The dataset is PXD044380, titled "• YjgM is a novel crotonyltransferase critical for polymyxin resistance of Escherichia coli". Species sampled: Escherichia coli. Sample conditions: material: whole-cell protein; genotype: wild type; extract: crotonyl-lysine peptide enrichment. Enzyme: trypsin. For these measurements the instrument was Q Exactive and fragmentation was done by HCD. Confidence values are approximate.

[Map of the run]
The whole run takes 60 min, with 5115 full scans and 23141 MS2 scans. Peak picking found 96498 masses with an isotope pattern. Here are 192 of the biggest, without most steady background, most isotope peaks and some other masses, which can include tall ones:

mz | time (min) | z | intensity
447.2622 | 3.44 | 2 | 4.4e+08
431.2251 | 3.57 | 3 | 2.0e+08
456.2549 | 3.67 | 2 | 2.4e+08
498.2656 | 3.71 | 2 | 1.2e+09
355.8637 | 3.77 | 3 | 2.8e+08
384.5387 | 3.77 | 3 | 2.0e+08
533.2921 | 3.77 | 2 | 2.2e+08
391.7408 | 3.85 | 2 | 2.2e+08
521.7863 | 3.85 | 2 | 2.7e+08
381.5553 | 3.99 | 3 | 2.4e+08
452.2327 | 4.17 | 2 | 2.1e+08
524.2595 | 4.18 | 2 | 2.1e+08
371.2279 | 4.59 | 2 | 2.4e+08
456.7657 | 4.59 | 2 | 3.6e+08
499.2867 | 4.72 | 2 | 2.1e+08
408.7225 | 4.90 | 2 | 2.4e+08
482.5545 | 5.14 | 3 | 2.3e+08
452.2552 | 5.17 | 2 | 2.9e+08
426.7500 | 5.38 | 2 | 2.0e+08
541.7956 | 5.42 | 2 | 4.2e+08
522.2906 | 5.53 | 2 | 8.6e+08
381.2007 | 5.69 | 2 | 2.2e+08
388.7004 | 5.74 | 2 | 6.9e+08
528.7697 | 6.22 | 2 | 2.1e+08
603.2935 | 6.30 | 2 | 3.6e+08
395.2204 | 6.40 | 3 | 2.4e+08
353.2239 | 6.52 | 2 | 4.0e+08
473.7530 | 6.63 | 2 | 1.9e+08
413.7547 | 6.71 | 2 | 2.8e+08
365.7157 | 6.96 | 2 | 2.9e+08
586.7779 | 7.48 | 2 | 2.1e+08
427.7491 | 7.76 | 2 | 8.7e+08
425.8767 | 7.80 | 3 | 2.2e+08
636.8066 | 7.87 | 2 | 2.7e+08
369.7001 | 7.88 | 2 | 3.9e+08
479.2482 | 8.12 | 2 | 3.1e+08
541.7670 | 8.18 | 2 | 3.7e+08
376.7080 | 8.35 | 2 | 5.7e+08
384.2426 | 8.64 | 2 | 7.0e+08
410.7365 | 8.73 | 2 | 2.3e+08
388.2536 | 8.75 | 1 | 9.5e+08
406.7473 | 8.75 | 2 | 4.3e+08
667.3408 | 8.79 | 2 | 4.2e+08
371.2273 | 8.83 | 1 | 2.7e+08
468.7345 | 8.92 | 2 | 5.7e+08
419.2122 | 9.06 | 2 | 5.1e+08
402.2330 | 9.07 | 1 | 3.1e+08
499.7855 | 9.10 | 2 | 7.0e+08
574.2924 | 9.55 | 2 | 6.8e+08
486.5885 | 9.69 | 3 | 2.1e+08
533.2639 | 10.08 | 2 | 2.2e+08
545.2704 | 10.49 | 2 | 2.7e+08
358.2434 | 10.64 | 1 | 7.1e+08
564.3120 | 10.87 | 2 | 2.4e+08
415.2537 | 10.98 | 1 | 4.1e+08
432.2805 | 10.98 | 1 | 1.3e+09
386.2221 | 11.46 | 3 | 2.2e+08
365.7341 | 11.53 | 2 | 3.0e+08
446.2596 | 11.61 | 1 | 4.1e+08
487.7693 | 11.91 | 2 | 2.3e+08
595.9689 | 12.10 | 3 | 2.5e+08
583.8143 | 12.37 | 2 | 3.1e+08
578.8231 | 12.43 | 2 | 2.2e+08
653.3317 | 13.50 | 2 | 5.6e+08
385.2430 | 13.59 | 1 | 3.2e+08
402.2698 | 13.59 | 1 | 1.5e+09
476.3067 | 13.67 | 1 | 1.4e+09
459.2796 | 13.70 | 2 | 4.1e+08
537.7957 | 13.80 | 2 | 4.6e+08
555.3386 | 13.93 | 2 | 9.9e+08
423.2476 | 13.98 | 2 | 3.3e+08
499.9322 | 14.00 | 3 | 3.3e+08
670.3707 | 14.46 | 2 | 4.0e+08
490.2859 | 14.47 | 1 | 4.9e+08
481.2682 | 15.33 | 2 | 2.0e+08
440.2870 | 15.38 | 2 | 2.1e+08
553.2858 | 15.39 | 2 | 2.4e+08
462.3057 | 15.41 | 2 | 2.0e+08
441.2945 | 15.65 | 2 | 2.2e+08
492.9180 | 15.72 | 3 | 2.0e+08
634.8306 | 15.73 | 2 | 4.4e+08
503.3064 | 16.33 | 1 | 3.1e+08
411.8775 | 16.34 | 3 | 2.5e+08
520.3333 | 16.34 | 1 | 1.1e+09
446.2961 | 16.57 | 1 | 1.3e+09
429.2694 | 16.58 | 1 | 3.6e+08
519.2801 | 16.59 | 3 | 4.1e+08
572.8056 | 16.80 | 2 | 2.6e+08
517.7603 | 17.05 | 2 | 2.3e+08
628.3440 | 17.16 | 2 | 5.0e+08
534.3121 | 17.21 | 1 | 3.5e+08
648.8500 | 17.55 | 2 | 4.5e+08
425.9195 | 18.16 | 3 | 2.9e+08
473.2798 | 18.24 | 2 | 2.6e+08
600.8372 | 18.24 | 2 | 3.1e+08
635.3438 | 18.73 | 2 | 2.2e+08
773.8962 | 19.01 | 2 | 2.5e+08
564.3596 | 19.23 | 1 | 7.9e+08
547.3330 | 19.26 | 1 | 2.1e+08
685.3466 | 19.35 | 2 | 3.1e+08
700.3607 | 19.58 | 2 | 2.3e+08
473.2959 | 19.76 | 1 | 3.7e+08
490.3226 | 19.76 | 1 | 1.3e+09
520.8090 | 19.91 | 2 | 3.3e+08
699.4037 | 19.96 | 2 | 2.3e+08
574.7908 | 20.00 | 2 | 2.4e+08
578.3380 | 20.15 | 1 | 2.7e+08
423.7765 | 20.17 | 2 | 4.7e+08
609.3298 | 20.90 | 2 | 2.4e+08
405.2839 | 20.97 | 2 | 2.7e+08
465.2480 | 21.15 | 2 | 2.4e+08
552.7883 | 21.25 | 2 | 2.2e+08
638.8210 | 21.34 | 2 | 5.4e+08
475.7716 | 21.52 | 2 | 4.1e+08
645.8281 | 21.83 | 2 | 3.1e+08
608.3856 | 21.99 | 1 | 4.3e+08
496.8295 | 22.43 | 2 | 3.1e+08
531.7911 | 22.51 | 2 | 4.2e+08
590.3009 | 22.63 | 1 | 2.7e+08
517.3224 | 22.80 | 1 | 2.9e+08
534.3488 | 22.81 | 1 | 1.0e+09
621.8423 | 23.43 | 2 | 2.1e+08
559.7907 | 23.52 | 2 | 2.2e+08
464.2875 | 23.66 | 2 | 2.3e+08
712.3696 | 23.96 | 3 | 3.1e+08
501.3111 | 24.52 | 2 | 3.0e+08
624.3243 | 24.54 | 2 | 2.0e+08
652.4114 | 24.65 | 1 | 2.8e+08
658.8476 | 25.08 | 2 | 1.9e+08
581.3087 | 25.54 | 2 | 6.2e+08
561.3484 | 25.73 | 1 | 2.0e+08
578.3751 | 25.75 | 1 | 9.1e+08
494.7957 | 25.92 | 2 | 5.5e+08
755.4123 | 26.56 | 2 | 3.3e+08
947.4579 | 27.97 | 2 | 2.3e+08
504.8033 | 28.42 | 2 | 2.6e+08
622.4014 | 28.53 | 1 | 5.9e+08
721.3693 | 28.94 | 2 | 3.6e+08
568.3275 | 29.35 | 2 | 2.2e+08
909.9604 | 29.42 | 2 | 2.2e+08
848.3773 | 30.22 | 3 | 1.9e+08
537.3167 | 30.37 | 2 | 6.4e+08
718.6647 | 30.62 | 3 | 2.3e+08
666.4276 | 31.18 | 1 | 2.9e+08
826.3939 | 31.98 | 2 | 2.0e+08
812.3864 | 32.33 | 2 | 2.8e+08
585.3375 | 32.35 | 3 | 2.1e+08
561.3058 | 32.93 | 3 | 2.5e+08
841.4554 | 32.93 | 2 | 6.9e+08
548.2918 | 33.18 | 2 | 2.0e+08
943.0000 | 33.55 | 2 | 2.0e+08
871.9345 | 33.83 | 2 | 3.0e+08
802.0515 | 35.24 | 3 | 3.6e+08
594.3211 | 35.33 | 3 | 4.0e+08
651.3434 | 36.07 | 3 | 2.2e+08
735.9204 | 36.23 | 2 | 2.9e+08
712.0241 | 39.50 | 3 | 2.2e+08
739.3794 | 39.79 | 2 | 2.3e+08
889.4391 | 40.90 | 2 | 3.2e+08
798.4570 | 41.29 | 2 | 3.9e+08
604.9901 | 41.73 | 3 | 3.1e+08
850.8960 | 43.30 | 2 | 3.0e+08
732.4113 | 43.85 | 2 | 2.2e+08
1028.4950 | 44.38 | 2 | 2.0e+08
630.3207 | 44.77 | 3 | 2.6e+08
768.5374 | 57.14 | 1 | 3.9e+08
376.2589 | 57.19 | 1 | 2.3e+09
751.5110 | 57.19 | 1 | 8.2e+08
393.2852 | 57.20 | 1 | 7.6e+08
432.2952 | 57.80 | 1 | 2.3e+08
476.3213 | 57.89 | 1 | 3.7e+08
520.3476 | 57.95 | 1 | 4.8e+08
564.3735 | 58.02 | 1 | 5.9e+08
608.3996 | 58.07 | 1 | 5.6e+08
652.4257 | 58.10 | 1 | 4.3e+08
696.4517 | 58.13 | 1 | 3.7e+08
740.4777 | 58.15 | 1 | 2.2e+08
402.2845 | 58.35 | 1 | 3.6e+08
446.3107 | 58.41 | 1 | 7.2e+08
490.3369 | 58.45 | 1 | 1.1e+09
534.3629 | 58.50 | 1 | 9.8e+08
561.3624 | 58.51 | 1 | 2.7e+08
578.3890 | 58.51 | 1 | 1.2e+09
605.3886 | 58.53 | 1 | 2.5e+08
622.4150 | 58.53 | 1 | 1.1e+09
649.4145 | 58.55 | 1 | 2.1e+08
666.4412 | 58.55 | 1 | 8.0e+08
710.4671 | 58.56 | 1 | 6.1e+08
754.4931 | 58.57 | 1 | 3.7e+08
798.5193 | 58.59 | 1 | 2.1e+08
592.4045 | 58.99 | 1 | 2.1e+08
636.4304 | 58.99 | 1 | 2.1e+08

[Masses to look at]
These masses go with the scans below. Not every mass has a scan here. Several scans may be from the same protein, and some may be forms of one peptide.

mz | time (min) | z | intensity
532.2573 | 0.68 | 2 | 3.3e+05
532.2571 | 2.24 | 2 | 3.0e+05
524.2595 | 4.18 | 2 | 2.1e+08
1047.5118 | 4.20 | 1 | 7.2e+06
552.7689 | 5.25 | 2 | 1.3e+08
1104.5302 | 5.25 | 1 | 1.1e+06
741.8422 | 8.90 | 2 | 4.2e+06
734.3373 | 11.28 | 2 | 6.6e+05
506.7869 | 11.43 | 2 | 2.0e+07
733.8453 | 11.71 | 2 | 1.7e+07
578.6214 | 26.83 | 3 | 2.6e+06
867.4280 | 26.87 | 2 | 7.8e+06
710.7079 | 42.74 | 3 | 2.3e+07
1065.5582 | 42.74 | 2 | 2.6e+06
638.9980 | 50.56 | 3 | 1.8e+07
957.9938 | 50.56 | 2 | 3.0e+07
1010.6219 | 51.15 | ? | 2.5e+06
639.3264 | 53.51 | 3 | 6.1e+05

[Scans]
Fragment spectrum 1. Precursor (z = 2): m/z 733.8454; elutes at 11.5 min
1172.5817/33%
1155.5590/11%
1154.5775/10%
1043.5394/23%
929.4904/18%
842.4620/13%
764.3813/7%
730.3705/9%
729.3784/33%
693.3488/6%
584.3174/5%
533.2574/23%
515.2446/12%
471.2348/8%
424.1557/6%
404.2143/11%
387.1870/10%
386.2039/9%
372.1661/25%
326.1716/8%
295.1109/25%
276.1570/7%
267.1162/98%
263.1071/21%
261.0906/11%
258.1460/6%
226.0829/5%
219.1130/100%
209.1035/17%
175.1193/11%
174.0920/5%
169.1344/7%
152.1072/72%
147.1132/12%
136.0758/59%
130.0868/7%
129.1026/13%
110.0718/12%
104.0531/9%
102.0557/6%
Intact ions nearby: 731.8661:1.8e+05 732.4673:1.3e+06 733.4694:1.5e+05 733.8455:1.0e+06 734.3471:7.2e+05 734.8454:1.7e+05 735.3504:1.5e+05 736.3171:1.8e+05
Candidate: YMENSLK[Crotonyl]EQEK [0.99]
Peak annotations: y1 147.1132, y2 276.1570, y3 404.2143, y4 533.2574, y5 729.3784, y6 842.4620, y7 929.4904, y8 1043.5394, y9 1172.5817, b2 295.1109, b3 424.1557, y1-H2O 129.1026, y1-NH3 130.0868, y2-H2O 258.1460, y3-H2O 386.2039, y3-NH3 387.1870, y4-H2O 515.2446, y9-H2O 1154.5775, y9-NH3 1155.5590, a2 267.1162, int(ME) 261.0906, int(K[Crotonyl]E) 326.1716, imm. E 102.0557, imm. M 104.0531, imm. Y 136.0758

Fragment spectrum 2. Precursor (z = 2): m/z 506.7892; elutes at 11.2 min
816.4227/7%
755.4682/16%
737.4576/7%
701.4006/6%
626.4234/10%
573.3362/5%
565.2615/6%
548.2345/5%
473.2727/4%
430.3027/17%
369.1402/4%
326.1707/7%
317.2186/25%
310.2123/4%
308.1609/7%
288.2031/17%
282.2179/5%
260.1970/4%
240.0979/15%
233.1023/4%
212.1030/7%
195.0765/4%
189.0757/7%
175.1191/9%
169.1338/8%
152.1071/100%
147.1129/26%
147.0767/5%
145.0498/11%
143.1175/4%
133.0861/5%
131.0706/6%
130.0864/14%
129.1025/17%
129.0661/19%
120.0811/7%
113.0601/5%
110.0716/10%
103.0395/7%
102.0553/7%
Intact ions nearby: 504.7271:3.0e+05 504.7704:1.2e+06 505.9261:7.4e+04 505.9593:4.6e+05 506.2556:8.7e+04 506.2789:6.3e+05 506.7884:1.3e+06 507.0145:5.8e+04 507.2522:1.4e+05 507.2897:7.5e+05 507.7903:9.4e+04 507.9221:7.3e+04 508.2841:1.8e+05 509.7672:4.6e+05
Candidate: EQEK[Crotonyl]LGIK [0.99]
Peak annotations: y1 147.1129, y2 260.1970, y3 317.2186, y4 430.3027, y5 626.4234, y6 755.4682, y1-H2O 129.1025, y1-NH3 130.0864, y6-H2O 737.4576, b2-H2O 240.0979, b3-H2O 369.1402, b4-H2O 565.2615, a1 102.0553

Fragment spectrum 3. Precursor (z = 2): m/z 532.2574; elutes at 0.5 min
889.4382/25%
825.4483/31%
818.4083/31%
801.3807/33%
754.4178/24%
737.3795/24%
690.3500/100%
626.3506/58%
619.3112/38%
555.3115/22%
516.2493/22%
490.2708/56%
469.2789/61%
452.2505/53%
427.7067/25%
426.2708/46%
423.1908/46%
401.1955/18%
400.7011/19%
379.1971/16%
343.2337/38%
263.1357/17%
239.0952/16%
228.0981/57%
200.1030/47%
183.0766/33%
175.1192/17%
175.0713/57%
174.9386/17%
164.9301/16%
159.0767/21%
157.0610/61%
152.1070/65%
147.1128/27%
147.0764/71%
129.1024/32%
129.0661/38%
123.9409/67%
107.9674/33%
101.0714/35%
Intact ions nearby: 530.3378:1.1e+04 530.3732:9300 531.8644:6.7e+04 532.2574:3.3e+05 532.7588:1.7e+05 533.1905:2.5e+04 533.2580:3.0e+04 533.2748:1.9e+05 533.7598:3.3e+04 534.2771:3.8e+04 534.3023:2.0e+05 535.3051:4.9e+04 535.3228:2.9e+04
Candidate: SSAQAK[Crotonyl]M[Oxidation]EK [0.99]
Peak annotations: y1 147.1128, y3 423.1908, y4 619.3112, y5 690.3500, y6 818.4083, y7 889.4382, b2 175.0713, y1-H2O 129.1024, y4-CH4SO 555.3115, y5-CH4SO 626.3506, y6-NH3 801.3807, y6-H2O++ 400.7011, y6-NH3++ 401.1955, y7-CH4SO 825.4483, b2-H2O 157.0610, b3-H2O 228.0981, a2 147.0764, imm. Q 101.0714

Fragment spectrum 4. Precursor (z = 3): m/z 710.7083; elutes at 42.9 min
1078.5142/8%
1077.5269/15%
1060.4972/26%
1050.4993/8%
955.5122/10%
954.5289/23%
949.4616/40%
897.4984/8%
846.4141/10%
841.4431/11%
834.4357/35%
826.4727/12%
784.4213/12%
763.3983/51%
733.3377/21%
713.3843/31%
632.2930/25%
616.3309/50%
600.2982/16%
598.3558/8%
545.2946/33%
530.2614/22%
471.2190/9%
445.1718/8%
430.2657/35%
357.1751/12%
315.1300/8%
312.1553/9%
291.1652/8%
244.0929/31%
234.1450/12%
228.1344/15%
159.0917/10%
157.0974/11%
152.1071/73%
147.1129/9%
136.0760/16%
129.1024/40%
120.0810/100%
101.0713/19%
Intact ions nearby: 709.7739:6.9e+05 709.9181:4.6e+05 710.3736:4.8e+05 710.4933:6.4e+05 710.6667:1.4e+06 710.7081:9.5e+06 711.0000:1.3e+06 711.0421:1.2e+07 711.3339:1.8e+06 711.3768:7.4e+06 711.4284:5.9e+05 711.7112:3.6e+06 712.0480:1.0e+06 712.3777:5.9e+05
Candidate: LDKDQLIAGVQDAFADK[Crotonyl]SK [0.99]
Peak annotations: y1 147.1129, y2 234.1450, y3 430.2657, y4 545.2946, y5 616.3309, y6 763.3983, y7 834.4357, y8 949.4616, y9 1077.5269, b5 600.2982, b6 713.3843, b7 826.4727, b8 897.4984, b9 954.5289, y1-H2O 129.1024, y9-NH3 1060.4972, y9-H2O++ 530.2614, int(GV) 157.0974, int(VQ) 228.1344, int(DQ) 244.0929, int(DK[Crotonyl]) 312.1553, int(QDA) 315.1300, int(DQL) 357.1751, imm. Q 101.0713, imm. F 120.0810

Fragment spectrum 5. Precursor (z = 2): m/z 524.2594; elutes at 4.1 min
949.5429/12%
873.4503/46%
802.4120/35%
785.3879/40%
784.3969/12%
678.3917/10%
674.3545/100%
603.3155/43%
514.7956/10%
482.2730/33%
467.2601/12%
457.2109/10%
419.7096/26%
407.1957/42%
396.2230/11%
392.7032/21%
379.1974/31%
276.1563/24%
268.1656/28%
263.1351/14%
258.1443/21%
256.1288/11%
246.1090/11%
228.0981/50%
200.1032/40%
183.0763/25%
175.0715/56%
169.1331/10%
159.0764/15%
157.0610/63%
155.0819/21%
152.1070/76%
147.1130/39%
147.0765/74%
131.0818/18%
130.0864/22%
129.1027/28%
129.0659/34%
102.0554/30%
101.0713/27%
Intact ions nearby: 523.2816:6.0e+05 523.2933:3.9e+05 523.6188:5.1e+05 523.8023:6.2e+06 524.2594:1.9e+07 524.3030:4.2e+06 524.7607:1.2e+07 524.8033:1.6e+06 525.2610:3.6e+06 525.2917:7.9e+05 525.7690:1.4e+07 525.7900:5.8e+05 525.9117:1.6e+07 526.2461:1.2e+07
Relative to scan 3, the neutral mass is about 16.00 Da lighter. Shared peaks include that scan's b2 and y1. Moved by the same mass: that scan's y3 to 407.1957, y4 to 603.3155, y5 to 674.3545, y6 to 802.4120, y7 to 873.4503.
Candidate: SSAQAK[Crotonyl]MEK [0.99]
Peak annotations: y1 147.1130, y2 276.1563, y3 407.1957, y4 603.3155, y5 674.3545, y6 802.4120, y7 873.4503, b2 175.0715, b3 246.1090, y1-H2O 129.1027, y1-NH3 130.0864, y2-H2O 258.1443, y6-H2O 784.3969, y6-NH3 785.3879, y6-H2O++ 392.7032, b2-H2O 157.0610, b3-H2O 228.0981, a2 147.0765, int(SA-CO) 131.0818, int(SA) 159.0764, int(AQ) 200.1032, int(AK[Crotonyl]) 268.1656, int(QAK[Crotonyl]) 396.2230, int(K[Crotonyl]ME) 457.2109, int(AQAK[Crotonyl]) 467.2601, imm. Q 101.0713, imm. E 102.0554

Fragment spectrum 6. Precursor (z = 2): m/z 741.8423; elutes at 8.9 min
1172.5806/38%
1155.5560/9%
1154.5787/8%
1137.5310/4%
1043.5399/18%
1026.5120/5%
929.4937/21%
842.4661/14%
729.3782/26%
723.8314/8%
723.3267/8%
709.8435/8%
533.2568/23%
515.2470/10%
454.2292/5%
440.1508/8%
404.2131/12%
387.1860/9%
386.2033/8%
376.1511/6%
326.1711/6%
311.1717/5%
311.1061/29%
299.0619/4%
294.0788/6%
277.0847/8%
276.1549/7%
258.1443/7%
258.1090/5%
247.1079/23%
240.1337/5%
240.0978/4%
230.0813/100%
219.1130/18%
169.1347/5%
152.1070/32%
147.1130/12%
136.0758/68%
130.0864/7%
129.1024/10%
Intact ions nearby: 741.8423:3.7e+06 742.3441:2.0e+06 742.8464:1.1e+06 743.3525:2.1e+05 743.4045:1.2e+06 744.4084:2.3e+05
Relative to scan 1, this peptide measures about 15.99 Da heavier. The peaks in common include that scan's y2, y3, y4, y5, y6, y7, y8 and y9. Shifted by that mass: scan 1's b2 to 311.1061, b3 to 440.1508.
Candidate: YM[Oxidation]ENSLK[Crotonyl]EQEK [0.99]
Peak annotations: y1 147.1130, y2 276.1549, y3 404.2131, y4 533.2568, y5 729.3782, y6 842.4661, y7 929.4937, y8 1043.5399, y9 1172.5806, b2 311.1061, b3 440.1508, y1-H2O 129.1024, y1-NH3 130.0864, y2-H2O 258.1443, y3-H2O 386.2033, y3-NH3 387.1860, y4-H2O 515.2470, y8-NH3 1026.5120, y9-H2O 1154.5787, y9-NH3 1155.5560, b2-CH4SO 247.1079, b3-CH4SO 376.1511, precursor-CH4SO++ 709.8435, int(EQ-H2O) 240.0978, int(EQ) 258.1090, int(M[Oxidation]E) 277.0847, int(K[Crotonyl]E) 326.1711, int(K[Crotonyl]EQ) 454.2292, imm. Y 136.0758

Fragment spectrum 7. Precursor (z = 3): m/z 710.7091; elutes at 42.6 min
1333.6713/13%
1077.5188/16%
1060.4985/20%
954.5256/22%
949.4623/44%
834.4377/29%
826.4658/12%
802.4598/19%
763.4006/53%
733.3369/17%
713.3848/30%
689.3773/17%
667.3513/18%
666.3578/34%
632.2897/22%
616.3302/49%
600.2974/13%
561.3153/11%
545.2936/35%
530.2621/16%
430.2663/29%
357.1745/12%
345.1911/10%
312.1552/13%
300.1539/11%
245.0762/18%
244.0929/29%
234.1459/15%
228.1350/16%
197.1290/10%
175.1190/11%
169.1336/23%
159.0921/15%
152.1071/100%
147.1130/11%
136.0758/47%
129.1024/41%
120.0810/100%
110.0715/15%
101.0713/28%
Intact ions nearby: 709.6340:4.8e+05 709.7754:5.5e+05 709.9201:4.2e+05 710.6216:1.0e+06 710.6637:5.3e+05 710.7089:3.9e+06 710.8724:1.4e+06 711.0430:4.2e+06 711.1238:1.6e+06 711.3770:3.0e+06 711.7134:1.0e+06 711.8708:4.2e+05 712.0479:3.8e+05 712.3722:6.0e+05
Same precursor as scan 4 and at about the same time. Recurring here: that scan's y2, y3, y4, y5, y6, y7, y8 and y9.
Candidate: LDKDQLIAGVQDAFADK[Crotonyl]SK [0.99]
Peak annotations: y1 147.1130, y2 234.1459, y3 430.2663, y4 545.2936, y5 616.3302, y6 763.4006, y7 834.4377, y8 949.4623, y9 1077.5188, b5 600.2974, b6 713.3848, b7 826.4658, b9 954.5256, y1-H2O 129.1024, y5-NH3++ 300.1539, y9-NH3 1060.4985, y9-H2O++ 530.2621, int(VQ) 228.1350, int(DQ) 244.0929, int(DK[Crotonyl]) 312.1552, int(DQL) 357.1745, imm. Q 101.0713, imm. F 120.0810

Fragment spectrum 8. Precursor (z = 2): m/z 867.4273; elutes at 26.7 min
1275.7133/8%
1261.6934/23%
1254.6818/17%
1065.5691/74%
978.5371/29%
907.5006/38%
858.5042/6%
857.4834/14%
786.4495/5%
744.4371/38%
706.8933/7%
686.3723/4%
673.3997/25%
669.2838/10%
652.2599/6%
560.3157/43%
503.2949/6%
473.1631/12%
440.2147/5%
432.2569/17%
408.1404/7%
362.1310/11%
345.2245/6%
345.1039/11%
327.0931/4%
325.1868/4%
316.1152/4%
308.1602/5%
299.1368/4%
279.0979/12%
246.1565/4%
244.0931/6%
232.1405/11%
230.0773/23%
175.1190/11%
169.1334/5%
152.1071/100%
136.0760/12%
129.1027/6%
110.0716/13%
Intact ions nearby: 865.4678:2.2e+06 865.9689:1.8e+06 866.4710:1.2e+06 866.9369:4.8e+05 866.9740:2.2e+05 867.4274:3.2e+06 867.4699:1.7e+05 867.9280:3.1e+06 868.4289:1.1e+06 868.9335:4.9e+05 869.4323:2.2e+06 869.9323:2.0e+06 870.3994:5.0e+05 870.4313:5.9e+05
Candidate: NDDQK[Crotonyl]SAYALGASLGR [0.99]
Peak annotations: y1 175.1190, y2 232.1405, y3 345.2245, y4 432.2569, y5 503.2949, y6 560.3157, y7 673.3997, y8 744.4371, y9 907.5006, y10 978.5371, y11 1065.5691, y12 1261.6934, b2 230.0773, b3 345.1039, b4 473.1631, b5 669.2838, y13-H2O++ 686.3723, b3-H2O 327.0931, b5-NH3 652.2599, int(DQ) 244.0931, int(QK[Crotonyl]) 325.1868, int(DQK[Crotonyl]) 440.2147, imm. Y 136.0760

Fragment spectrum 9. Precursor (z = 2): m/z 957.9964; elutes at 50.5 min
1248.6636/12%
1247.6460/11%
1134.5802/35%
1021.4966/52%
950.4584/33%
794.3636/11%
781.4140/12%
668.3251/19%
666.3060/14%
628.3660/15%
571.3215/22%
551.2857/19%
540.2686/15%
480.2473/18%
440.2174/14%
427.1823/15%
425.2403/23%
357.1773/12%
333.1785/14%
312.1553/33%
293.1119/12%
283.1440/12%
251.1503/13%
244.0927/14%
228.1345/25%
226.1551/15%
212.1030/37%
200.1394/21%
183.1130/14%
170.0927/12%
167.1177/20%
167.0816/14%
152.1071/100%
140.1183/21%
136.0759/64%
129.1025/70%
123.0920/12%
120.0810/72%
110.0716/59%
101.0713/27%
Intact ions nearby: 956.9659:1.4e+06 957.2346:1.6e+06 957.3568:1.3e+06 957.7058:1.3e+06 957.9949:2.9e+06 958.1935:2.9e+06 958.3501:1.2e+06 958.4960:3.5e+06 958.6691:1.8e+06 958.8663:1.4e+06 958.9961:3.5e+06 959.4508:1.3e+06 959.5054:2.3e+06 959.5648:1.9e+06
Candidate: LDK[Crotonyl]DQLIAGVQDAFADK [0.99]
Peak annotations: y3 333.1785, y4 480.2473, y5 551.2857, y6 666.3060, y7 794.3636, y9 950.4584, y10 1021.4966, y11 1134.5802, y12 1247.6460, b3 425.2403, b4 540.2686, b5 668.3251, b6 781.4140, y1-H2O 129.1025, int(AGV) 228.1345, int(DQL) 357.1773, int(DK[Crotonyl]D) 427.1823, int(K[Crotonyl]DQ) 440.2174, imm. Q 101.0713, imm. F 120.0810

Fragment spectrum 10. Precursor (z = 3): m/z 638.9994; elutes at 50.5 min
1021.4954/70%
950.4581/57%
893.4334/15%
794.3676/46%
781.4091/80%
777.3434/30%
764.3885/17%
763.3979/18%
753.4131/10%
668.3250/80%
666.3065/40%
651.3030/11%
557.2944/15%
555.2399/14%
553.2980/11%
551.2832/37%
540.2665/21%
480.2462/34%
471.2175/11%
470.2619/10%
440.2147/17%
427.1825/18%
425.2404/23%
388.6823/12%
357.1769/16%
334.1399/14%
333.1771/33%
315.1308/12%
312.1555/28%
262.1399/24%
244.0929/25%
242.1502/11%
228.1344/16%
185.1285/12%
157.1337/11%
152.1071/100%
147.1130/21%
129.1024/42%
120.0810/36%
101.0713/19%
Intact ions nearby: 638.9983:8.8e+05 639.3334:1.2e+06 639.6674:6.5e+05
Same neutral mass as scan 9, in a different charge state and at about the same time. Shared peaks include scan 9's b6, y3, y4, y5, y6, y7, y9 and y10.
Candidate: LDK[Crotonyl]DQLIAGVQDAFADK [0.99]
Peak annotations: y1 147.1130, y2 262.1399, y3 333.1771, y4 480.2462, y5 551.2832, y6 666.3065, y7 794.3676, y8 893.4334, y9 950.4581, y10 1021.4954, b3 425.2404, b4 540.2665, b5 668.3250, b6 781.4091, y1-H2O 129.1024, y7-NH3 777.3434, y7-H2O++ 388.6823, b5-NH3 651.3030, b6-H2O 763.3979, b6-NH3 764.3885, a6 753.4131, int(IA-CO) 157.1337, int(IA) 185.1285, int(VQ) 228.1344, int(QL) 242.1502, int(DQ) 244.0929, int(DK[Crotonyl]) 312.1555, int(QDA) 315.1308, int(DAF) 334.1399, int(DQL) 357.1769, int(DK[Crotonyl]D) 427.1825, int(K[Crotonyl]DQ) 440.2147, int(DQLI) 470.2619, int(K[Crotonyl]DQL) 553.2980, int(DK[Crotonyl]DQ) 555.2399, imm. Q 101.0713, imm. F 120.0810

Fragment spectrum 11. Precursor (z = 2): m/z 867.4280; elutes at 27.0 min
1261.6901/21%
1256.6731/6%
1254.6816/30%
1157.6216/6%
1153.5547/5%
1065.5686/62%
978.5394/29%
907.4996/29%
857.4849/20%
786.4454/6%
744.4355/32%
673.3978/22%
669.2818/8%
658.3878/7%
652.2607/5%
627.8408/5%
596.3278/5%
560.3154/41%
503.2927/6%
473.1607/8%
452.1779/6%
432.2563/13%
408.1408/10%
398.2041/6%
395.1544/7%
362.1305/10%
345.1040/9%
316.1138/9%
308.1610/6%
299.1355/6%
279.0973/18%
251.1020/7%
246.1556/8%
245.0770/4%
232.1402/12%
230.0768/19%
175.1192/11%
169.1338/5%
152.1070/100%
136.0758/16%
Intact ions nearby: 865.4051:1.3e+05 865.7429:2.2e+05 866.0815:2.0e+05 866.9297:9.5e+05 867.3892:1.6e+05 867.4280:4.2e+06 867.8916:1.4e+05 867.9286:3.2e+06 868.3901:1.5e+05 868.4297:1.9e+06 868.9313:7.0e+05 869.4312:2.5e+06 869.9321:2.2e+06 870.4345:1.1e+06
The same precursor as scan 8 and at about the same time. The peaks in common include that scan's y5, y6, y7, y8, y9, y10, y11 and y12.
Candidate: NDDQK[Crotonyl]SAYALGASLGR [0.99]
Peak annotations: y1 175.1192, y2 232.1402, y4 432.2563, y5 503.2927, y6 560.3154, y7 673.3978, y8 744.4355, y9 907.4996, y10 978.5394, y11 1065.5686, y12 1261.6901, b2 230.0768, b3 345.1040, b4 473.1607, b5 669.2818, b5-NH3 652.2607, imm. Y 136.0758

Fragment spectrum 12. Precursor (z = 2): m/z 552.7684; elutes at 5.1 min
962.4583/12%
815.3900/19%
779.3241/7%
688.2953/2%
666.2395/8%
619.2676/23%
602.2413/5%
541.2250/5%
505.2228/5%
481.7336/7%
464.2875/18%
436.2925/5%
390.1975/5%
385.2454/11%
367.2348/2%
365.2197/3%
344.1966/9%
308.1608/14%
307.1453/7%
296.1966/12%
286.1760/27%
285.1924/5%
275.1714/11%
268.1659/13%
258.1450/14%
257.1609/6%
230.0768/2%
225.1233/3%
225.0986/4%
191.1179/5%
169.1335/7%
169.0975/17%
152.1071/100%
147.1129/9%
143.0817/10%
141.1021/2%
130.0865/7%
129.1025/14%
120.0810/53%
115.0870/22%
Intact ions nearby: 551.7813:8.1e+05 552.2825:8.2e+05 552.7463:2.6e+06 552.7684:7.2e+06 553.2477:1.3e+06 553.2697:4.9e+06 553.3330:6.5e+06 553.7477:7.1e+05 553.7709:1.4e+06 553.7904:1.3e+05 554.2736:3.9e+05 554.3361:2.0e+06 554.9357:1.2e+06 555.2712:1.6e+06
Candidate: AAFK[Crotonyl]NDDQK [0.99]
Peak annotations: y1 147.1129, y2 275.1714, y3 390.1975, y4 505.2228, y5 619.2676, y6 815.3900, y7 962.4583, y7++ 481.7336, b2 143.0817, y1-H2O 129.1025, y1-NH3 130.0865, y2-H2O 257.1609, y2-NH3 258.1450, y5-NH3 602.2413, a2 115.0870, int(K[Crotonyl]NDD) 541.2250, imm. F 120.0810

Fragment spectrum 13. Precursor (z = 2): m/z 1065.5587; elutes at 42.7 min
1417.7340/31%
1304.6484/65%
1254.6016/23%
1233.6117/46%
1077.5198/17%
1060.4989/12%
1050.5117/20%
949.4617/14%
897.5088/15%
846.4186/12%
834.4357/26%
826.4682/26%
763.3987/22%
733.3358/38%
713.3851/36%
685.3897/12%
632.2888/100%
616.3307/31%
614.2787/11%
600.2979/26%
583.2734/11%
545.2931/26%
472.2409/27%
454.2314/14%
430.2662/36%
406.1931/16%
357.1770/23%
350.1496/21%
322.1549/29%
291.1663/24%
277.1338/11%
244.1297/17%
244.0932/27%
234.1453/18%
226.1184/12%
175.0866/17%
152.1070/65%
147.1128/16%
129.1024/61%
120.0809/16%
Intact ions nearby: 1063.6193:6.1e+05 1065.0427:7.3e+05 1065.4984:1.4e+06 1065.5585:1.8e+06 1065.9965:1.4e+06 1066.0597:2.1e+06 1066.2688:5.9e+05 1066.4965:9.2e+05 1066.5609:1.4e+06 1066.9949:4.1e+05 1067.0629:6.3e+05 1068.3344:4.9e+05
Same neutral mass as scan 4, in a different charge state and at about the same time. The peaks in common include scan 4's y2, y3, y4, y5, y6, y7, y8 and y9.
Candidate: LDKDQLIAGVQDAFADK[Crotonyl]SK [0.99]
Peak annotations: y1 147.1128, y2 234.1453, y3 430.2662, y4 545.2931, y5 616.3307, y6 763.3987, y7 834.4357, y8 949.4617, y9 1077.5198, y11 1233.6117, y12 1304.6484, y13 1417.7340, b4 472.2409, b5 600.2979, b6 713.3851, b7 826.4682, b8 897.5088, y1-H2O 129.1024, y9-NH3 1060.4989, b4-H2O 454.2314, b5-NH3 583.2734, a6 685.3897, int(DQ) 244.0932, int(DK) 244.1297, int(DQL) 357.1770, imm. F 120.0809

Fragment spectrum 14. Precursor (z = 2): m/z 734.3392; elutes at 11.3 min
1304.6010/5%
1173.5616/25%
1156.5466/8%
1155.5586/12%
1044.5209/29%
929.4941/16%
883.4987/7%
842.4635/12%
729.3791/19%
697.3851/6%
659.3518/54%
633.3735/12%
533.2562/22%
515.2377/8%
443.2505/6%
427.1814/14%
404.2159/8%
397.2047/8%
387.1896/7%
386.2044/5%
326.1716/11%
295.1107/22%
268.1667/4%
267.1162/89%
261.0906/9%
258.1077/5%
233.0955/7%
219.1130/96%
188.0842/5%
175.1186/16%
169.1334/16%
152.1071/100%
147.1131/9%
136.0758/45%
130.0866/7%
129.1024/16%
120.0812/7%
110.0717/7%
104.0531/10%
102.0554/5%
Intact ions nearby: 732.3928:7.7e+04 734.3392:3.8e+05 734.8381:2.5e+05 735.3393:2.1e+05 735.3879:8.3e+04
Compared with scan 1, the neutral mass is about 0.99 Da heavier. The peaks in common include that scan's b2, y1, y3, y4, y5, y6 and y7. Shifted by that mass: scan 1's y8 to 1044.5209, y9 to 1173.5616.
Candidate: YMEN[Deamidated]SLK[Crotonyl]EQEK [0.90]
Peak annotations: y1 147.1131, y3 404.2159, y4 533.2562, y5 729.3791, y6 842.4635, y7 929.4941, y8 1044.5209, y9 1173.5616, y10 1304.6010, b2 295.1107, y1-H2O 129.1024, y1-NH3 130.0866, y3-H2O 386.2044, y3-NH3 387.1896, y9-H2O 1155.5586, y9-NH3 1156.5466, a2 267.1162, int(ME-CO) 233.0955, int(EQ) 258.1077, int(ME) 261.0906, int(K[Crotonyl]E) 326.1716, imm. E 102.0554, imm. M 104.0531, imm. Y 136.0758

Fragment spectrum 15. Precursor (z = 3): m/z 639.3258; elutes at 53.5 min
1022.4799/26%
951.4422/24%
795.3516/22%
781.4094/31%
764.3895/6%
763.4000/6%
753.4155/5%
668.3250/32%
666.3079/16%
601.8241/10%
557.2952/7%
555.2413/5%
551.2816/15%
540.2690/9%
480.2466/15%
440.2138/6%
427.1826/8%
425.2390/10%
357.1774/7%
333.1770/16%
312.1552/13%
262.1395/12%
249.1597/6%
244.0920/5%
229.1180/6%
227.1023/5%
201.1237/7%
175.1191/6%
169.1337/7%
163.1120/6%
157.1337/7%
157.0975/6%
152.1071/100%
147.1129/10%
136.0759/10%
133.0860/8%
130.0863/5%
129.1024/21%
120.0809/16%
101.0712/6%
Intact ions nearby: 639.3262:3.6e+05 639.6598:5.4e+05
Compared with scan 9, this peptide measures about 0.98 Da heavier. Shared peaks include that scan's b3, b4, b5, b6, y3, y4, y5 and y6. Shifted by that mass: that scan's y7 to 795.3516, y9 to 951.4422, y10 to 1022.4799.
Candidate: LDK[Crotonyl]DQLIAGVQ[Deamidated]DAFADK [0.90]
Peak annotations: y1 147.1129, y2 262.1395, y3 333.1770, y4 480.2466, y5 551.2816, y6 666.3079, y7 795.3516, y9 951.4422, y10 1022.4799, b2 229.1180, b3 425.2390, b4 540.2690, b5 668.3250, b6 781.4094, y1-H2O 129.1024, y1-NH3 130.0863, b6-H2O 763.4000, b6-NH3 764.3895, a2 201.1237, a6 753.4155, int(GV) 157.0975, int(DQ) 244.0920, int(DK[Crotonyl]) 312.1552, int(DQL) 357.1774, int(DK[Crotonyl]D) 427.1826, int(K[Crotonyl]DQ) 440.2138, int(DK[Crotonyl]DQ) 555.2413, imm. Q 101.0712, imm. F 120.0809

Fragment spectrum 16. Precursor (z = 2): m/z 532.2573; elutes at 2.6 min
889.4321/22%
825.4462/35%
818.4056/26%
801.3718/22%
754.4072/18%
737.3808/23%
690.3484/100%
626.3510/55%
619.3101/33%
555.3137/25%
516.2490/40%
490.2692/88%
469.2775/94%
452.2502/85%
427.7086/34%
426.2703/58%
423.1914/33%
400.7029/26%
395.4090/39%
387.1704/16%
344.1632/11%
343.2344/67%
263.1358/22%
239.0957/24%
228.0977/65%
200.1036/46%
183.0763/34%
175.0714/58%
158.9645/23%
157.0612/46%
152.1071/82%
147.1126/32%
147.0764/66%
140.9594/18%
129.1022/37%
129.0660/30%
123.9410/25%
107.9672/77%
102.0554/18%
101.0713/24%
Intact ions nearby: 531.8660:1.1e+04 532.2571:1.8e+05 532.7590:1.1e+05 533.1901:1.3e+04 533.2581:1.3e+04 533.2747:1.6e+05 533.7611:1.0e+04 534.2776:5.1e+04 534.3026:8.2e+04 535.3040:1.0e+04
Same precursor as scan 3, but 2 min later. Shared peaks include that scan's b2, y1, y3, y4, y5 and y6.
Candidate: SSAQAK[Crotonyl]M[Oxidation]EK [0.99]
Peak annotations: y1 147.1126, y3 423.1914, y4 619.3101, y5 690.3484, y6 818.4056, b2 175.0714, y1-H2O 129.1022, y4-CH4SO 555.3137, y5-CH4SO 626.3510, y6-CH4SO 754.4072, y6-NH3 801.3718, y6-H2O++ 400.7029, y7-CH4SO 825.4462, b2-H2O 157.0612, b3-H2O 228.0977, a2 147.0764, imm. Q 101.0713, imm. E 102.0554

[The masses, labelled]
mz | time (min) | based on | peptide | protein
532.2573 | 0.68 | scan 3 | SSAQAK[Crotonyl]M[Oxidation]EK | fkpA
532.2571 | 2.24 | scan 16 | SSAQAK[Crotonyl]M[Oxidation]EK | fkpA
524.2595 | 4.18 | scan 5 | SSAQAK[Crotonyl]MEK | fkpA
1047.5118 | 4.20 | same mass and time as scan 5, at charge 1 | SSAQAK[Crotonyl]MEK | fkpA
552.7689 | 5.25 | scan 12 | AAFK[Crotonyl]NDDQK | fkpA
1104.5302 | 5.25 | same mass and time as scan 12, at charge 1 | AAFK[Crotonyl]NDDQK | fkpA
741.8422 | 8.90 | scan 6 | YM[Oxidation]ENSLK[Crotonyl]EQEK | fkpA
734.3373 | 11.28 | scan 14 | YMEN[Deamidated]SLK[Crotonyl]EQEK | fkpA
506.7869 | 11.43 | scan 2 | EQEK[Crotonyl]LGIK | fkpA
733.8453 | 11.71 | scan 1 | YMENSLK[Crotonyl]EQEK | fkpA
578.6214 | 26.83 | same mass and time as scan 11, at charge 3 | NDDQK[Crotonyl]SAYALGASLGR | fkpA
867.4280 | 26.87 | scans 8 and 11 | NDDQK[Crotonyl]SAYALGASLGR | fkpA
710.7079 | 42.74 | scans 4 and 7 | LDKDQLIAGVQDAFADK[Crotonyl]SK | fkpA
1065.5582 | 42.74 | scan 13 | LDKDQLIAGVQDAFADK[Crotonyl]SK | fkpA
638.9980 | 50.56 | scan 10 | LDK[Crotonyl]DQLIAGVQDAFADK | fkpA
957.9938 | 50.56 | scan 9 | LDK[Crotonyl]DQLIAGVQDAFADK | fkpA
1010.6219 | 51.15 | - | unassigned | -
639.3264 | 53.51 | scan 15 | LDK[Crotonyl]DQLIAGVQ[Deamidated]DAFADK | fkpA

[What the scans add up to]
- Scans 1, 2, 3, 4, 5, 6, 7, 8, 9, 10, 11, 12, 13, 14, 15 and 16: 7 peptides of FKBP-type peptidyl-prolyl cis-trans isomerase FkpA (fkpA, P65765). These scans cover residues 39-92 and 111-119 of its 270 residues.